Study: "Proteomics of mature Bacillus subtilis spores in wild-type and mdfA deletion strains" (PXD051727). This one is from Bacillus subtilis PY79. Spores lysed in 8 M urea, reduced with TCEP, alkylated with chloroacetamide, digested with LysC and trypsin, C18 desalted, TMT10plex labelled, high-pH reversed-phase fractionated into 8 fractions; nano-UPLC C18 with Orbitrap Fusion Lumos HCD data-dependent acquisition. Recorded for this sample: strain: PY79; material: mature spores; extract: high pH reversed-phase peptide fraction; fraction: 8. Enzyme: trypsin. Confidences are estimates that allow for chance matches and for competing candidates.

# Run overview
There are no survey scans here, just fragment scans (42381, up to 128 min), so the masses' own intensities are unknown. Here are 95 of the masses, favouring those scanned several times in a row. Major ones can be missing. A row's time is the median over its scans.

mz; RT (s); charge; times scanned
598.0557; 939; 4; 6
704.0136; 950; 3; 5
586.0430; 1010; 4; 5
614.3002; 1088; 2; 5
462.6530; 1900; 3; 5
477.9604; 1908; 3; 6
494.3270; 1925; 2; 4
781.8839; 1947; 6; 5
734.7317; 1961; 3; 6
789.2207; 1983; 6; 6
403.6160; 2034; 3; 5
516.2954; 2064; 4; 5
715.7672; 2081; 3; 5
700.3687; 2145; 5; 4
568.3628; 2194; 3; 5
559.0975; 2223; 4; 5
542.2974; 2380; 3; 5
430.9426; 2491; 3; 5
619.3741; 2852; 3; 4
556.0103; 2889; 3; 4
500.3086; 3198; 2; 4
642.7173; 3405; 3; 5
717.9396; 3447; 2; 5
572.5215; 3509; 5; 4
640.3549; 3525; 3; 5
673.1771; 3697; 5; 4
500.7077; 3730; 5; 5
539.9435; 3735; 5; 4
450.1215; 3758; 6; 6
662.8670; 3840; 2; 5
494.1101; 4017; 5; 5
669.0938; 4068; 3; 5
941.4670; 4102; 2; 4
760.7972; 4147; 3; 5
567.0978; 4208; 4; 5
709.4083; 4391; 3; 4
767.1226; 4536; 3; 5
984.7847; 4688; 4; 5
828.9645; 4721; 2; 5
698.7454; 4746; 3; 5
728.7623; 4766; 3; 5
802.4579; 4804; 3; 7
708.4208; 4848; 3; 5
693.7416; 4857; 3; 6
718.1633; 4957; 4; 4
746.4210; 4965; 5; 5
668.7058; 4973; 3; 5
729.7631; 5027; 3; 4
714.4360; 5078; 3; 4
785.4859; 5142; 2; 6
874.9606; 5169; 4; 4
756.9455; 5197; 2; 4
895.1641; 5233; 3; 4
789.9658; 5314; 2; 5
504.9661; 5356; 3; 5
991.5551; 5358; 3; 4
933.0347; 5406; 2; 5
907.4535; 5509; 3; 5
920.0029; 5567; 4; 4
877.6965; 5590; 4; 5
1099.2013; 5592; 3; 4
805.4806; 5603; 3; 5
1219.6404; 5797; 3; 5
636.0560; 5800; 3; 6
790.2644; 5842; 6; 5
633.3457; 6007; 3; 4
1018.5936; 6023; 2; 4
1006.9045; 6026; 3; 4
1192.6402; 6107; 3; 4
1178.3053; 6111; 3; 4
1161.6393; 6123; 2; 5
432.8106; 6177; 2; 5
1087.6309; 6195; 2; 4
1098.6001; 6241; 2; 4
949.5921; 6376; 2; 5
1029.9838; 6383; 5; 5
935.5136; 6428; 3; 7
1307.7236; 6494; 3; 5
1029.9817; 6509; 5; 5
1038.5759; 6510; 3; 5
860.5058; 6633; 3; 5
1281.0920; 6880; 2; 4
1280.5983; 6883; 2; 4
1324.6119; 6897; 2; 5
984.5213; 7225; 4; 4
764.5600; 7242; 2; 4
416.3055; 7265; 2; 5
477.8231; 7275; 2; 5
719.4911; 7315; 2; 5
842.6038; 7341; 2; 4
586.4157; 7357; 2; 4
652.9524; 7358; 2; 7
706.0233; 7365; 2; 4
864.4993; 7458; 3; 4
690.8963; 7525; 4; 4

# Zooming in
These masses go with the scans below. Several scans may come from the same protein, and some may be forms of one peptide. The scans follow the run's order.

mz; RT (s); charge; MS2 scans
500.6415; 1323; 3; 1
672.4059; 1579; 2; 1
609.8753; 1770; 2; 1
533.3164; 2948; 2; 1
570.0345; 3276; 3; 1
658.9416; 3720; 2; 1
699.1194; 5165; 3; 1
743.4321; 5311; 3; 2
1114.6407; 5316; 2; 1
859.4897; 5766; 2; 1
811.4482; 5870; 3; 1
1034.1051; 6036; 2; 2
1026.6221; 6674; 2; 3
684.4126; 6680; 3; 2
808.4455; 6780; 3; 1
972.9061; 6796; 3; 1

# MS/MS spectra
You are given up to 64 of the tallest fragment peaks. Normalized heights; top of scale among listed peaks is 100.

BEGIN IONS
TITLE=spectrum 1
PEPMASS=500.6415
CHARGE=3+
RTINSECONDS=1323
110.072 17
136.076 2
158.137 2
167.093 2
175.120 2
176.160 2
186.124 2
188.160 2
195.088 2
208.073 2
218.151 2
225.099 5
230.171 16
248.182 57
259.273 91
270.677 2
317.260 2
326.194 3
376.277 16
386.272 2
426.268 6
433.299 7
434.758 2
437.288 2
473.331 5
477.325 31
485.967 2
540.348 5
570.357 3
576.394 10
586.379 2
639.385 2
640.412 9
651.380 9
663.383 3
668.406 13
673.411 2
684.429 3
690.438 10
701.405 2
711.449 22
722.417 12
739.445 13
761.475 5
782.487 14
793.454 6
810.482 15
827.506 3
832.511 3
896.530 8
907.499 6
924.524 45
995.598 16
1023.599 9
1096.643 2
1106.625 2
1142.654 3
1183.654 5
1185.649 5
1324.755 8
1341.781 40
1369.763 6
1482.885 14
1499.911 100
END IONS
Proposed sequence: (tmt)-RGPQAANVTK(tmt)
Confidence in the match: 99%
Lower-ranked matches: none close
Annotation: intact tag 230.171 | b3++ 270.677 | b4-NH3++ 326.194 | y1+ 376.277 | b1+ 386.272 | b2-NH3+ 426.268 | y2+ 477.325 | b3+ 540.348 | y3+ 576.394 | a4+ 640.412 | b4-NH3+ 651.380 | b4+ 668.406 | y4-NH3+ 673.411 | y4+ 690.438 | a5+ 711.449 | b5-NH3+ 722.417 | b5+ 739.445 | y5+ 761.475 | a6+ 782.487 | b6-NH3+ 793.454 | b6+ 810.482 | y6+ 832.511 | a7+ 896.530 | b7-NH3+ 907.499 | b7+ 924.524 | a8+ 995.598 | b8+ 1023.599 | y9-H2O+ 1096.643 | b9-H2O+ 1106.625 | precursor+ 1499.911

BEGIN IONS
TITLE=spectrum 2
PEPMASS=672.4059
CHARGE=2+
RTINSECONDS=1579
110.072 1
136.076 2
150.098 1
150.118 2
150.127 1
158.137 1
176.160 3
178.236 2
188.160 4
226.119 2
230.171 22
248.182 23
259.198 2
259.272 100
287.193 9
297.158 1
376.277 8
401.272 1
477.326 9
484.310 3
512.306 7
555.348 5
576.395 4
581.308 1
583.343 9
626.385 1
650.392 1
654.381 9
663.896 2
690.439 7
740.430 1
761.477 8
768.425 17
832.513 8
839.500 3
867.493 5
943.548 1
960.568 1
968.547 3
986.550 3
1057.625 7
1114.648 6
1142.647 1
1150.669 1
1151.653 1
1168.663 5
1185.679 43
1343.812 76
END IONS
Compared with scan 1, the neutral mass is about 156.11 Da lighter. Shared peaks include scan 1's y1+, y2+, y3+, y4+, y5+ and y6+. Shifted by that mass: that scan's b4+ to 512.306 (b3+ here), b5+ to 583.343 (b4+ here), b6+ to 654.381 (b5+ here), b7+ to 768.425 (b6+ here), b8+ to 867.493 (b7+ here).
Proposed sequence: (tmt)-GPQAANVTK(tmt)
Confidence in the match: 99%
Lower-ranked matches: none close
Annotation: intact tag 230.171 | a1+ 259.198 | b1+ 287.193 | int. PQA 297.158 | y1+ 376.277 | y2+ 477.326 | a3+ 484.310 | b3+ 512.306 | a4+ 555.348 | y3+ 576.395 | int. PQAANV 581.308 | b4+ 583.343 | a5+ 626.385 | b5+ 654.381 | precursor-NH3++ 663.896 | y4+ 690.439 | a6+ 740.430 | y5+ 761.477 | b6+ 768.425 | y6+ 832.513 | a7+ 839.500 | b7+ 867.493 | y7-NH3+ 943.548 | y7+ 960.568 | b8+ 968.547 | y8+ 1057.625 | precursor+ 1343.812

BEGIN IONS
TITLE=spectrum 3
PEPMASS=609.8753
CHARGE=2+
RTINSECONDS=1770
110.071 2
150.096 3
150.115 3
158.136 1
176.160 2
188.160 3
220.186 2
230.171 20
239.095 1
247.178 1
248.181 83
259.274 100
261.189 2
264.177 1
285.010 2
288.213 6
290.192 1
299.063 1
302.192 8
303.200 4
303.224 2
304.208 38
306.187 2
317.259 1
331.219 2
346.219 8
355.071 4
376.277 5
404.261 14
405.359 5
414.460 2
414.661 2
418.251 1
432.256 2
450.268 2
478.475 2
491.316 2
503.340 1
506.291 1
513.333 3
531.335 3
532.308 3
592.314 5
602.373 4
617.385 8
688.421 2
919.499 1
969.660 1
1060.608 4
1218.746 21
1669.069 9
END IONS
Proposed sequence: (tmt)-TSLAPGSK(tmt)
Confidence in the match: 90%
Lower-ranked matches: none close
Annotation: intact tag 230.171 | a1+ 303.224 | b1+ 331.219 | y1+ 376.277 | b2+ 418.251 | a3+ 503.340 | b3+ 531.335 | b4+ 602.373 | y4+ 617.385 | y5+ 688.421 | precursor+ 1218.746

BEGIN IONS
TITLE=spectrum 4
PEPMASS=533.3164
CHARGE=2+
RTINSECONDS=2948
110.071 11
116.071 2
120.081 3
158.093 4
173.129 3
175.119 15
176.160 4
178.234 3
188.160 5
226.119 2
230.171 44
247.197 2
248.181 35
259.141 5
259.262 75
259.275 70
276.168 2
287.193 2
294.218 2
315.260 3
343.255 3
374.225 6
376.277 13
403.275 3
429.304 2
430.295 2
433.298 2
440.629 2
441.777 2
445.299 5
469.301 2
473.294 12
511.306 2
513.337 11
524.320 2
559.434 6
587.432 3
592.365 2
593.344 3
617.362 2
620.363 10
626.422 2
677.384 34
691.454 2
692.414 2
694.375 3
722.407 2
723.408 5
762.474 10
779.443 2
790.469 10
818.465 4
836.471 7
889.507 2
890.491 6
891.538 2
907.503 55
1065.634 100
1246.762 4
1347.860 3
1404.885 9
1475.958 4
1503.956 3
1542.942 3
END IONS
Proposed sequence: (tmt)-GSVFGLTR
Confidence in the match: 99%
Lower-ranked matches: none close
Annotation: imm F 120.081 | y1-NH3+ 158.093 | y1+ 175.119 | intact tag 230.171 | y2-NH3+ 259.141 | y2+ 276.168 | b1+ 287.193 | b2+ 374.225 | a3+ 445.299 | b3+ 473.294 | a4+ 592.365 | y5+ 593.344 | b4+ 620.363 | b5+ 677.384 | y6+ 692.414 | a6+ 762.474 | y7+ 779.443 | b6+ 790.469 | precursor+ 1065.634

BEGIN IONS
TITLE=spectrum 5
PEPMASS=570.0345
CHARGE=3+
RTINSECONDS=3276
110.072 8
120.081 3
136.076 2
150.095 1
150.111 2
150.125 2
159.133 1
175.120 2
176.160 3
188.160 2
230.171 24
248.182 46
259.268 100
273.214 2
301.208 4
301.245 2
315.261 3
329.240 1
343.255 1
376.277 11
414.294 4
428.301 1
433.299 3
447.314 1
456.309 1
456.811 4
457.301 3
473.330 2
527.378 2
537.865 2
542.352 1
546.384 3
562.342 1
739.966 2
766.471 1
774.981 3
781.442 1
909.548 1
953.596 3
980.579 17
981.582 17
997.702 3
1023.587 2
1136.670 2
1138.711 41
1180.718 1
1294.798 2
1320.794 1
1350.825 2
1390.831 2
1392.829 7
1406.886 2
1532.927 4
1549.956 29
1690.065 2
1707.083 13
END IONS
Proposed sequence: (tmt)-AILFNK(tmt)EGK(tmt) isolated at M+1
Confidence in the match: 80%
Lower-ranked matches: none close
Annotation: imm F 120.081 | intact tag 230.171 | a1+ 273.214 | b1+ 301.208 | y1+ 376.277 | b2+ 414.294 | y2+ 433.299 | b3+ 527.378 | y3+ 562.342 | y6+ 1180.718 | y8+ 1406.886 | precursor+ 1707.083

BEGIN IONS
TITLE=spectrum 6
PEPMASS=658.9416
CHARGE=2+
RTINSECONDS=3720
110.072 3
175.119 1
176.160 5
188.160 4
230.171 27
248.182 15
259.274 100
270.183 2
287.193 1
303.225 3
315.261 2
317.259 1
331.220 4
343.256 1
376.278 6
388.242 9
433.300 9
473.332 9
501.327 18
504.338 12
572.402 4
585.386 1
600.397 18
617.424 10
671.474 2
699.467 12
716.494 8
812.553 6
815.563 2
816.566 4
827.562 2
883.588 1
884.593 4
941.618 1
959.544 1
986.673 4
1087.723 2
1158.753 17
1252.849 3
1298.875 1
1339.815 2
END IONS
Proposed sequence: (tmt)-TGLVVLAGK(tmt) isolated at M+1
Confidence in the match: 99%
Lower-ranked matches: none close
Annotation: intact tag 230.171 | int. GLV 270.183 | a1+ 303.225 | b1+ 331.220 | y1+ 376.278 | b2+ 388.242 | y2+ 433.300 | a3+ 473.332 | b3+ 501.327 | y3+ 504.338 | a4+ 572.402 | b4+ 600.397 | y4+ 617.424 | a5+ 671.474 | b5+ 699.467 | y5+ 716.494 | b6+ 812.553 | y6+ 815.563 | y6+ M+1 816.566 | b7+ 883.588 | b7+ M+1 884.593

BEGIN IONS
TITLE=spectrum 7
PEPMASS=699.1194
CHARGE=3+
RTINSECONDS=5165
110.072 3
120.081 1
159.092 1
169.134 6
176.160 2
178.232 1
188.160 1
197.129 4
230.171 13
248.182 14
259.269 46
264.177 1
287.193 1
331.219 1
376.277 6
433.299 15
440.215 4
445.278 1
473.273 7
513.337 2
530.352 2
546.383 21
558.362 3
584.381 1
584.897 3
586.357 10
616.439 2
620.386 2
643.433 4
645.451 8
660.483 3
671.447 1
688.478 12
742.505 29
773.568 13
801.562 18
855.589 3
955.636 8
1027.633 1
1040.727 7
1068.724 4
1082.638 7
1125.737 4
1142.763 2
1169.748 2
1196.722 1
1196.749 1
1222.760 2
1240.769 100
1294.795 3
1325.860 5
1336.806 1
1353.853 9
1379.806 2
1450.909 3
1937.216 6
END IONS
Proposed sequence: (tmt)-TK(tmt)IPGLGDIPVLGK(tmt)
Confidence in the match: 99%
Lower-ranked matches: none close
Annotation: int. PV-CO 169.134 | int. PV 197.129 | intact tag 230.171 | b1+ 331.219 | y1+ 376.277 | y2+ 433.299 | int. PGLGD 440.215 | y3+ 546.383 | y4+ 645.451 | a2+ 660.483 | b2-NH3+ 671.447 | b2+ 688.478 | y5+ 742.505 | a3+ 773.568 | b3+ 801.562 | y6+ 855.589 | b5+ 955.636 | y8+ 1027.633 | a6+ 1040.727 | b6+ 1068.724 | b7+ 1125.737 | b8-H2O+ 1222.760 | b8+ 1240.769 | y11+ 1294.795 | a9+ 1325.860 | b9+ 1353.853 | b10+ 1450.909

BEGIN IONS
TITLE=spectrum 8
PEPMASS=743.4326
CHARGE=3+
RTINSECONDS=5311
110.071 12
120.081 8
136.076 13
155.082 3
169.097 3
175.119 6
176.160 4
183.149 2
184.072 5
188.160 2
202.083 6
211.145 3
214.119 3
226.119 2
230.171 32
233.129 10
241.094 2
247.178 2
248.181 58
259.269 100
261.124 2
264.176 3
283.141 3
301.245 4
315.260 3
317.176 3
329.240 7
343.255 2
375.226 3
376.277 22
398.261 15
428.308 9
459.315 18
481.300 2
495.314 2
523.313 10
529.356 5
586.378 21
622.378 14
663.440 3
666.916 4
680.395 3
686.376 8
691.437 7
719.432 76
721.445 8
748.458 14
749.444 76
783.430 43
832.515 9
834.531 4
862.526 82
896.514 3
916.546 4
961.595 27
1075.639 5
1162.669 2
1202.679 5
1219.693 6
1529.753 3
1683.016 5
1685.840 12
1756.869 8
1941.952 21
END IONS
Proposed sequence: (tmt)-VVTGYLVNSGLLPYM(ox)K(tmt)
Confidence in the match: 99%
Lower-ranked matches: none close
Annotation: imm Y 136.076 | int. LP-CO 183.149 | int. NS-H2O 184.072 | int. NS 202.083 | int. LP 211.145 | int. VN 214.119 | intact tag 230.171 | int. PY-CO 233.129 | int. PY 261.124 | a1+ 301.245 | b1+ 329.240 | y1+ 376.277 | b2+ 428.308 | y2-CH4SO+ 459.315 | y2+ 523.313 | b3+ 529.356 | b4+ 586.378 | y3-CH4SO+ 622.378 | y3+ 686.376 | y4-CH4SO+ 719.432 | a5+ 721.445 | b5+ 749.444 | y4+ 783.430 | y5-CH4SO+ 832.515 | a6+ 834.531 | b6+ 862.526 | y5+ 896.514 | b7+ 961.595 | b8+ 1075.639 | b9+ 1162.669 | b10+ 1219.693

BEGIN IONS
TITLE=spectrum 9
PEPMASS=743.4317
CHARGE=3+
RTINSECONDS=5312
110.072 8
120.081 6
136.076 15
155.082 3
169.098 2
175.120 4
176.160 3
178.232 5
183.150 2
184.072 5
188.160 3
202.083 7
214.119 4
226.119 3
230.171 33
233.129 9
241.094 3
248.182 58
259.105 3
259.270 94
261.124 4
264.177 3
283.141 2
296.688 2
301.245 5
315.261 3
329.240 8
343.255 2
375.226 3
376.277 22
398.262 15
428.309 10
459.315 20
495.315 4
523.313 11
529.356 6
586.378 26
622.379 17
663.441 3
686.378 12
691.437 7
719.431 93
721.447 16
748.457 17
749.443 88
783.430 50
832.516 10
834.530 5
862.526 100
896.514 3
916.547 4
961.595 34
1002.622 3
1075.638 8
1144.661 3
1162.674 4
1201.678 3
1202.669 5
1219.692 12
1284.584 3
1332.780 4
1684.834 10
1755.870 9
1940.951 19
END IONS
The same precursor as scan 8 and at about the same time. Recurring here: scan 8's b8+, b9+, b10+, y1+, y2+, y3+, y4+ and y5+.
Proposed sequence: (tmt)-VVTGYLVNSGLLPYM(ox)K(tmt)
Confidence in the match: 99%
Lower-ranked matches: none close
Annotation: imm Y 136.076 | int. NS-H2O 184.072 | int. NS 202.083 | int. VN 214.119 | intact tag 230.171 | int. PY-CO 233.129 | int. NSG-H2O 241.094 | int. NSG 259.105 | int. PY 261.124 | a1+ 301.245 | b1+ 329.240 | y1+ 376.277 | b2+ 428.309 | y2-CH4SO+ 459.315 | y2+ 523.313 | b3+ 529.356 | b4+ 586.378 | y3-CH4SO+ 622.379 | y3+ 686.378 | y4-CH4SO+ 719.431 | a5+ 721.447 | b5+ 749.443 | y4+ 783.430 | y5-CH4SO+ 832.516 | a6+ 834.530 | b6+ 862.526 | y5+ 896.514 | b7+ 961.595 | y7-CH4SO+ 1002.622 | b8+ 1075.638 | b9-H2O+ 1144.661 | b9+ 1162.674 | b10-H2O+ 1201.678 | b10-NH3+ 1202.669 | b10+ 1219.692 | b11+ 1332.780

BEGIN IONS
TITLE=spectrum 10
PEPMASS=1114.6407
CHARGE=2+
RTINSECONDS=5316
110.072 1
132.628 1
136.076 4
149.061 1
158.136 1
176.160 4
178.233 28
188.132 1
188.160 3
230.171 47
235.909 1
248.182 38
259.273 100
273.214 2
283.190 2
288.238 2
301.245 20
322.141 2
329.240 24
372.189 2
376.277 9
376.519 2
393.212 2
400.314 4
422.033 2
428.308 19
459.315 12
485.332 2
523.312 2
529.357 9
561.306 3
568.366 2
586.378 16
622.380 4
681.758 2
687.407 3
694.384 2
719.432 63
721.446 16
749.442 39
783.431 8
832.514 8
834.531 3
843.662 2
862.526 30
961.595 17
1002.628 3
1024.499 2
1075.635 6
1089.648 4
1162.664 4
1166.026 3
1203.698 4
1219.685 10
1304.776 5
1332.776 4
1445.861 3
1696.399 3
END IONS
The same neutral mass as scan 9, in a different charge state and at about the same time. The peaks in common include that scan's b7+, b8+, b9+, b10+, b11+, y1+, y2+ and y4+.
Proposed sequence: (tmt)-VVTGYLVNSGLLPYM(ox)K(tmt)
Confidence in the match: 99%
Lower-ranked matches: none close
Annotation: imm Y 136.076 | intact tag 230.171 | a1+ 301.245 | int. TGY 322.141 | b1+ 329.240 | int. NSGL 372.189 | y1+ 376.277 | a2+ 400.314 | b2+ 428.308 | y2-CH4SO+ 459.315 | y2+ 523.312 | b3+ 529.357 | b4-H2O+ 568.366 | b4+ 586.378 | y3-CH4SO+ 622.380 | y4-CH4SO+ 719.432 | a5+ 721.446 | b5+ 749.442 | y4+ 783.431 | y5-CH4SO+ 832.514 | a6+ 834.531 | b6+ 862.526 | b7+ 961.595 | y7-CH4SO+ 1002.628 | b8+ 1075.635 | y8-CH4SO+ 1089.648 | b9+ 1162.664 | y9-CH4SO+ 1203.698 | b10+ 1219.685 | a11+ 1304.776 | b11+ 1332.776 | b12+ 1445.861

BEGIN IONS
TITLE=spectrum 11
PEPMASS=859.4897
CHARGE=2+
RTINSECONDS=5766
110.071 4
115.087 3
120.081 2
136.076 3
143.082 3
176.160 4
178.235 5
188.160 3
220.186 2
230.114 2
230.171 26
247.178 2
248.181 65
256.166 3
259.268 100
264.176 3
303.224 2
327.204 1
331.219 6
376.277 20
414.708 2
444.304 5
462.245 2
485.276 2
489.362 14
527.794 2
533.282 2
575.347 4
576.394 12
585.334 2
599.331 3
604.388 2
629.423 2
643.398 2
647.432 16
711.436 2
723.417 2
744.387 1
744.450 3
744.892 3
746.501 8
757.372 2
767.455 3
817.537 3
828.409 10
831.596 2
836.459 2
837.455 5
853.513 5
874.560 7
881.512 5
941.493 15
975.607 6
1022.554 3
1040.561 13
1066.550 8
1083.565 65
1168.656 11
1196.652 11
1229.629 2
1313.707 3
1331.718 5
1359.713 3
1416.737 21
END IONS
Proposed sequence: (tmt)-TLMFN(deam)IYDLK(tmt) isolated at M+1
Confidence in the match: 50%
Lower-ranked matches: (tmt)-TLMFNIYDLK(tmt) isolated at M+2, probability 40%
Annotation for the first candidate: imm F 120.081 | imm Y 136.076 | intact tag 230.171 | a1+ 303.224 | b1+ 331.219 | y1+ 376.277 | b2+ 444.304 | y2+ 489.362 | b3+ 575.347 | y3+ 604.388 | y4+ 767.455

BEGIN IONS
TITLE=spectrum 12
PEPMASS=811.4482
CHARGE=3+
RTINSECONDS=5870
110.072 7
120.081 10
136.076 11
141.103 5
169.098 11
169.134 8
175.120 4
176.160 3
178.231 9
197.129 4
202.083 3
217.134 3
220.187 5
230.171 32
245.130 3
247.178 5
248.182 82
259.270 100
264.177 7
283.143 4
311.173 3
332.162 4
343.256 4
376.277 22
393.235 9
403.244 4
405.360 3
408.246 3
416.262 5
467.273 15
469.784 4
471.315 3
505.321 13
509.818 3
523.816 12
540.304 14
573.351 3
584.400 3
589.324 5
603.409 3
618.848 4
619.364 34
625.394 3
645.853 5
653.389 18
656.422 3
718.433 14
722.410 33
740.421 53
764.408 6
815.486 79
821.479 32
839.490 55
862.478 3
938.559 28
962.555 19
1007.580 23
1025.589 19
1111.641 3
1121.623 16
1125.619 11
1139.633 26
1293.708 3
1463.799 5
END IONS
Proposed sequence: (tmt)-YFLSVVSNPAYFPVNEK(tmt)
Confidence in the match: 99%
Lower-ranked matches: none close
Annotation: imm F 120.081 | imm Y 136.076 | int. PA-CO 141.103 | int. PA 169.098 | int. PV-CO 169.134 | int. PV 197.129 | int. SN 202.083 | int. FP-CO 217.134 | intact tag 230.171 | int. FP 245.130 | int. NPA 283.143 | int. PVN 311.173 | int. PAY 332.162 | y1+ 376.277 | b1+ 393.235 | y5++ 408.246 | y2+ 505.321 | b2+ 540.304 | y3+ 619.364 | a3+ 625.394 | b3+ 653.389 | y4+ 718.433 | b4-H2O+ 722.410 | b4+ 740.421 | y5+ 815.486 | b5-H2O+ 821.479 | b5+ 839.490 | b6+ 938.559 | y6+ 962.555 | b7-H2O+ 1007.580 | b7+ 1025.589 | a8+ 1111.641 | b8-H2O+ 1121.623 | y7+ 1125.619 | b8+ 1139.633 | y9+ 1293.708

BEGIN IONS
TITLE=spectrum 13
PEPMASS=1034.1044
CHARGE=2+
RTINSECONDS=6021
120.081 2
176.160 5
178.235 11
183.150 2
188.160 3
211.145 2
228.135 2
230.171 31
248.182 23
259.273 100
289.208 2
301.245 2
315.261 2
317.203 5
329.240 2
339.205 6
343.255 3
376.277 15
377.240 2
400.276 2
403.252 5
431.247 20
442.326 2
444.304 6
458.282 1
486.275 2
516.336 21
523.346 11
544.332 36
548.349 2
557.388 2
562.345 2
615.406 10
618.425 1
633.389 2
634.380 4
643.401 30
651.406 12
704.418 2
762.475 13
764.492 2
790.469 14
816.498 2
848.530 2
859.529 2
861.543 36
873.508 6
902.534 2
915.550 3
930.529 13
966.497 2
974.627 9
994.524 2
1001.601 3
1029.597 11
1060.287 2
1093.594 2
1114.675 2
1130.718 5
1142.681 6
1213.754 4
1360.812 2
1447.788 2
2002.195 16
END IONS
Proposed sequence: (tmt)-SNLVFM(ox)GVLPLQFK(tmt)
Confidence in the match: 99%
Lower-ranked matches: none close
Annotation: imm F 120.081 | int. LP-CO 183.150 | int. LP 211.145 | int. NL 228.135 | intact tag 230.171 | a1+ 289.208 | b1+ 317.203 | int. PLQ 339.205 | y1+ 376.277 | a2+ 403.252 | b2+ 431.247 | int. PLQF 486.275 | a3+ 516.336 | y2+ 523.346 | b3+ 544.332 | a4+ 615.406 | y3-NH3+ 634.380 | b4+ 643.401 | y3+ 651.406 | a5+ 762.475 | y4+ 764.492 | b5+ 790.469 | y5+ 861.543 | b6-CH4SO+ 873.508 | b7-CH4SO+ 930.529 | y6+ 974.627 | b7+ 994.524 | b8-CH4SO+ 1029.597 | b8+ 1093.594 | y8+ 1130.718 | b9-CH4SO+ 1142.681 | y9-CH4SO+ 1213.754

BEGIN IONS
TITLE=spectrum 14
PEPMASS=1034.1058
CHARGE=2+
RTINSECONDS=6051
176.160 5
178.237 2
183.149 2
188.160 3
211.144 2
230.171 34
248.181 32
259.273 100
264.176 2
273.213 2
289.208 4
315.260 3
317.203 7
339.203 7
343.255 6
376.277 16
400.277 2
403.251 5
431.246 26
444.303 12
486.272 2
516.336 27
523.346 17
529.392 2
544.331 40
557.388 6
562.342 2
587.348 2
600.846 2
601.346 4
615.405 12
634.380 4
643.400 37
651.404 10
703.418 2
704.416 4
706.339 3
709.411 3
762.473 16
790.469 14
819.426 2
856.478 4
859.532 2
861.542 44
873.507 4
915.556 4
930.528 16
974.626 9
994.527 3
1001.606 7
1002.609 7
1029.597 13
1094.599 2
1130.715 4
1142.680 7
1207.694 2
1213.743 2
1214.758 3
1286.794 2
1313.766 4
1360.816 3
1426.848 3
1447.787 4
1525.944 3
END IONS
Same precursor as scan 13. Recurring here: that scan's b5+, b7+, y1+, y2+, y3+, y5+, y6+ and y8+.
Proposed sequence: (tmt)-SNLVFM(ox)GVLPLQFK(tmt)
Confidence in the match: 99%
Lower-ranked matches: none close
Annotation: int. LP-CO 183.149 | int. LP 211.144 | intact tag 230.171 | a1+ 289.208 | b1+ 317.203 | int. PLQ 339.203 | y1+ 376.277 | a2+ 403.251 | b2+ 431.246 | int. PLQF 486.272 | a3+ 516.336 | y2+ 523.346 | b3+ 544.331 | a4+ 615.405 | y3-NH3+ 634.380 | b4+ 643.400 | y3+ 651.404 | a5+ 762.473 | b5+ 790.469 | y5+ 861.542 | b6-CH4SO+ 873.507 | b7-CH4SO+ 930.528 | y6+ 974.626 | b7+ 994.527 | b8-CH4SO+ 1029.597 | y8+ 1130.715 | b9-CH4SO+ 1142.680 | y10-CH4SO+ 1360.816

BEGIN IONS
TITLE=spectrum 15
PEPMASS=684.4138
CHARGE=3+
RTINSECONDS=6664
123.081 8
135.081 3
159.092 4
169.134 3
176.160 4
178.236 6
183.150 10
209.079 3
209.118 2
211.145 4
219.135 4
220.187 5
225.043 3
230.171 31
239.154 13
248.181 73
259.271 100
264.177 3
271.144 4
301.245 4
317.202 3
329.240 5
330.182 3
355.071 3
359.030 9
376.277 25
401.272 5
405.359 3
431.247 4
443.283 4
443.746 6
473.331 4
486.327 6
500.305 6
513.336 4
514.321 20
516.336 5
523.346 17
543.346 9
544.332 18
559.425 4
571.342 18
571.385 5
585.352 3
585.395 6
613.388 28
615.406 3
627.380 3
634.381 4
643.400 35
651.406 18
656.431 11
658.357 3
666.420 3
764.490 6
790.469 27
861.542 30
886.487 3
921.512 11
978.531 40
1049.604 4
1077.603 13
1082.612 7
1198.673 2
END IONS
Against scan 13, the neutral mass is about 15.97 Da lighter. Shared peaks include that scan's b3+, b4+, b5+, y1+, y2+, y3+, y4+ and y5+. Shifted by that mass: scan 13's b7+ to 978.531, b8+ to 1077.603.
Proposed sequence: (tmt)-SNLVFMGVLPLQFK(tmt)
Confidence in the match: 90%
Lower-ranked matches: none close
Annotation: intact tag 230.171 | b1+ 317.202 | y1+ 376.277 | b2+ 431.247 | a3+ 516.336 | y2+ 523.346 | b3+ 544.332 | a4+ 615.406 | y3-NH3+ 634.381 | b4+ 643.400 | y3+ 651.406 | y4+ 764.490 | b5+ 790.469 | y5+ 861.542 | b6+ 921.512 | b7+ 978.531 | a8+ 1049.604 | b8+ 1077.603

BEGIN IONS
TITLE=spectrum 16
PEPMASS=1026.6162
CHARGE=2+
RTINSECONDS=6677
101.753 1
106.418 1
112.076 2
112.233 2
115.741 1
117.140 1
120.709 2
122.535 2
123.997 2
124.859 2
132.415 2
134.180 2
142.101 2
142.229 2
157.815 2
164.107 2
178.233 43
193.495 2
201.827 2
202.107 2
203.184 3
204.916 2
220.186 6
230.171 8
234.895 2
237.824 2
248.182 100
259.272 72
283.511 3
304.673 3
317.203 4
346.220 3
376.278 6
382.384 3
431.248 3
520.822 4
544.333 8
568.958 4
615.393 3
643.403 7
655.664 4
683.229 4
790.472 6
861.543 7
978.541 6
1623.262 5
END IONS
Proposed sequence: (tmt)-SNLVFMGVLPLQFK(tmt) isolated at M+1
Confidence in the match: 80%
Lower-ranked matches: none close
Annotation: intact tag 230.171 | b1+ 317.203 | y1+ 376.278 | b2+ 431.248 | b3+ 544.333 | b4+ 643.403 | b5+ 790.472 | y5+ 861.543 | b7+ 978.541

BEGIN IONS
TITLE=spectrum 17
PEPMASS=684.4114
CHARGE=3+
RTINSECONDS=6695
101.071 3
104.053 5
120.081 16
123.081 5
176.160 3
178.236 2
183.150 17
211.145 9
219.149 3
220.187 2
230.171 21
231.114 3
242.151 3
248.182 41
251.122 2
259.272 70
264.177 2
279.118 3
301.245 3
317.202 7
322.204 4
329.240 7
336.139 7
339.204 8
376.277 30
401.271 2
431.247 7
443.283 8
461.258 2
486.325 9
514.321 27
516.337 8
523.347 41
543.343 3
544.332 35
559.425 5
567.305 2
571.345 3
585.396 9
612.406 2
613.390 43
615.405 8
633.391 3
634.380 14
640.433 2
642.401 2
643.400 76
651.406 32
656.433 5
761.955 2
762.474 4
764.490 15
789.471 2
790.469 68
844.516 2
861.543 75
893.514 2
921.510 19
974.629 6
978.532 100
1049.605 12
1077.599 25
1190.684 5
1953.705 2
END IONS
The same precursor as scan 15. Shared peaks include that scan's b6+, b7+, b8+, y1+, y2+, y3+, y4+ and y5+.
Proposed sequence: (tmt)-SNLVFMGVLPLQFK(tmt)
Confidence in the match: 99%
Lower-ranked matches: none close
Annotation: imm Q 101.071 | imm M 104.053 | imm F 120.081 | int. LP-CO 183.150 | int. LP 211.145 | intact tag 230.171 | int. LQ 242.151 | int. FM-CO 251.122 | int. FM 279.118 | b1+ 317.202 | int. FMG 336.139 | int. PLQ 339.204 | y1+ 376.277 | b2+ 431.247 | a3+ 516.337 | y2+ 523.347 | b3+ 544.332 | a4+ 615.405 | y3-H2O+ 633.391 | y3-NH3+ 634.380 | b4+ 643.400 | y3+ 651.406 | a5+ 762.474 | y4+ 764.490 | b5+ 790.469 | y5-NH3+ 844.516 | y5+ 861.543 | a6+ 893.514 | b6+ 921.510 | y6+ 974.629 | b7+ 978.532 | a8+ 1049.605 | b8+ 1077.599 | b9+ 1190.684

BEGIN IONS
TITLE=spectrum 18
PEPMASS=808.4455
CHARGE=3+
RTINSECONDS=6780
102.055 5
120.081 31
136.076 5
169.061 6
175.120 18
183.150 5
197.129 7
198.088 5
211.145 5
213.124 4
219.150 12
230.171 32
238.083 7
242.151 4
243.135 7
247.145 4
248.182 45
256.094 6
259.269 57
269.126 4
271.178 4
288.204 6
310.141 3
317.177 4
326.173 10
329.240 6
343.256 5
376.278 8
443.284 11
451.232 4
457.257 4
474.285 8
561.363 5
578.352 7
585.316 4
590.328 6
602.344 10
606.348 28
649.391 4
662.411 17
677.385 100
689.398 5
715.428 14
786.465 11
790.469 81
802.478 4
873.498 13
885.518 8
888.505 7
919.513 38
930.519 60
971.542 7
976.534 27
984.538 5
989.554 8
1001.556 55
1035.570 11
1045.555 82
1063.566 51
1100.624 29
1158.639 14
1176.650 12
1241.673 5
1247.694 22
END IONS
Proposed sequence: (tmt)-VNYALEGSIFVAGSAIQWLR
Confidence in the match: 99%
Lower-ranked matches: none close
Annotation: imm E 102.055 | imm F 120.081 | imm Y 136.076 | y1+ 175.120 | int. FV-CO 219.150 | intact tag 230.171 | int. IQ 242.151 | int. LE 243.135 | int. FV 247.145 | y2-NH3+ 271.178 | y2+ 288.204 | b1+ 329.240 | b2+ 443.284 | y3-NH3+ 457.257 | y3+ 474.285 | a3+ 578.352 | y4-NH3+ 585.316 | y4+ 602.344 | b3+ 606.348 | a4+ 649.391 | b4+ 677.385 | y5+ 715.428 | y6+ 786.465 | b5+ 790.469 | y7+ 873.498 | b6+ 919.513 | y8+ 930.519 | b7+ 976.534 | y9-NH3+ 984.538 | y9+ 1001.556 | a8+ 1035.570 | b8-H2O+ 1045.555 | b8+ 1063.566 | y10+ 1100.624 | b9-H2O+ 1158.639 | b9+ 1176.650 | y11+ 1247.694

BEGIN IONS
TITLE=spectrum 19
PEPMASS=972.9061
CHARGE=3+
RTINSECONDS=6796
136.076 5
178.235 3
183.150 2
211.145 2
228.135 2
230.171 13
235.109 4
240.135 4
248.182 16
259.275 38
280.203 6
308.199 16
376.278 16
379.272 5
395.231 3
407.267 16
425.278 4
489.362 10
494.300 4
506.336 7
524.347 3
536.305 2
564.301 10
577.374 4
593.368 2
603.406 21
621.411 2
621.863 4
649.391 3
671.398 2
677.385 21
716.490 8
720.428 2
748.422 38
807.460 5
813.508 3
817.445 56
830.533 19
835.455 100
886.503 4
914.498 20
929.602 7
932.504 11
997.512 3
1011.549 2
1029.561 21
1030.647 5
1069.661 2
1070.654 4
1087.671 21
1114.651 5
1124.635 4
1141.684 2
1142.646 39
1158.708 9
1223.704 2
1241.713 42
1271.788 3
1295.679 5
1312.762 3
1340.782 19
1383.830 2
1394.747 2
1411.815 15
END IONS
Proposed sequence: (tmt)-GNYLASPPLVVAYALAGTVNINLK(tmt)
Confidence in the match: 99%
Lower-ranked matches: none close
Annotation: imm Y 136.076 | int. PL-CO 183.150 | int. PL 211.145 | int. NI 228.135 | intact tag 230.171 | int. AY 235.109 | int. PPL 308.199 | y1+ 376.278 | int. SPPL 395.231 | int. PPLV 407.267 | y2+ 489.362 | int. PPLVV 506.336 | a3+ 536.305 | b3+ 564.301 | int. PPLVVA 577.374 | y3+ 603.406 | a4+ 649.391 | b4+ 677.385 | y4+ 716.490 | a5+ 720.428 | b5+ 748.422 | a6+ 807.460 | y5-NH3+ 813.508 | b6-H2O+ 817.445 | y5+ 830.533 | b6+ 835.455 | b7-H2O+ 914.498 | y6+ 929.602 | b7+ 932.504 | b8-H2O+ 1011.549 | b8+ 1029.561 | y7+ 1030.647 | y8-H2O+ 1069.661 | y8-NH3+ 1070.654 | y8+ 1087.671 | a9+ 1114.651 | b9-H2O+ 1124.635 | y9-NH3+ 1141.684 | b9+ 1142.646 | y9+ 1158.708 | b10-H2O+ 1223.704 | b10+ 1241.713 | y10+ 1271.788 | b11+ 1340.782 | a12+ 1383.830 | b12+ 1411.815

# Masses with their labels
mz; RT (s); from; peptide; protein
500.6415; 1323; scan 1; (tmt)-RGPQAANVTK(tmt); cspB
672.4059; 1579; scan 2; (tmt)-GPQAANVTK(tmt); cspB
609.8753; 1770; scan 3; (tmt)-TSLAPGSK(tmt); citB
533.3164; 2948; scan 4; (tmt)-GSVFGLTR; glpK
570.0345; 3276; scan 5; (tmt)-AILFNK(tmt)EGK(tmt) isolated at M+1 (uncertain); glpK, if the peptide is right
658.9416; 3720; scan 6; (tmt)-TGLVVLAGK(tmt) isolated at M+1; citB
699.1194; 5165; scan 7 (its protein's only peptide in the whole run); (tmt)-TK(tmt)IPGLGDIPVLGK(tmt); nupQ (rests on one peptide)
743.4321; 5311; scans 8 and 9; (tmt)-VVTGYLVNSGLLPYM(ox)K(tmt); citB
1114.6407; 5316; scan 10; (tmt)-VVTGYLVNSGLLPYM(ox)K(tmt); citB
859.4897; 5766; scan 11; (tmt)-TLMFN(deam)IYDLK(tmt) isolated at M+1 (uncertain); glpK
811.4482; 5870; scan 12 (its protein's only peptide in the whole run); (tmt)-YFLSVVSNPAYFPVNEK(tmt); dppE (rests on one peptide)
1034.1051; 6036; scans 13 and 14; (tmt)-SNLVFM(ox)GVLPLQFK(tmt); citB
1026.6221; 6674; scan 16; (tmt)-SNLVFMGVLPLQFK(tmt) isolated at M+1 (uncertain); citB, if the peptide is right
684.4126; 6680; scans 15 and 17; (tmt)-SNLVFMGVLPLQFK(tmt); citB
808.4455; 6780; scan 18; (tmt)-VNYALEGSIFVAGSAIQWLR; glpK
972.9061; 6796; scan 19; (tmt)-GNYLASPPLVVAYALAGTVNINLK(tmt); citB

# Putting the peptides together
- Scans 1 and 2: 2 peptides of Cold shock protein CspB (cspB, P32081). These scans cover residues 56-65 of its 67 residues.
- Scans 3, 6, 8, 9, 10, 13, 14, 15, 17 and 19: 5 peptides of Aconitate hydratase A (citB, P09339). These scans cover residues 482-505, 561-584, 778-786 and 820-833 of its 909 residues. Scan 16 may belong here too.
- Scans 4, 11 and 18: 3 peptides of Glycerol kinase (glpK, P18157). These scans cover residues 188-197, 297-316 and 361-368 of its 496 residues. Scan 5 may belong here too.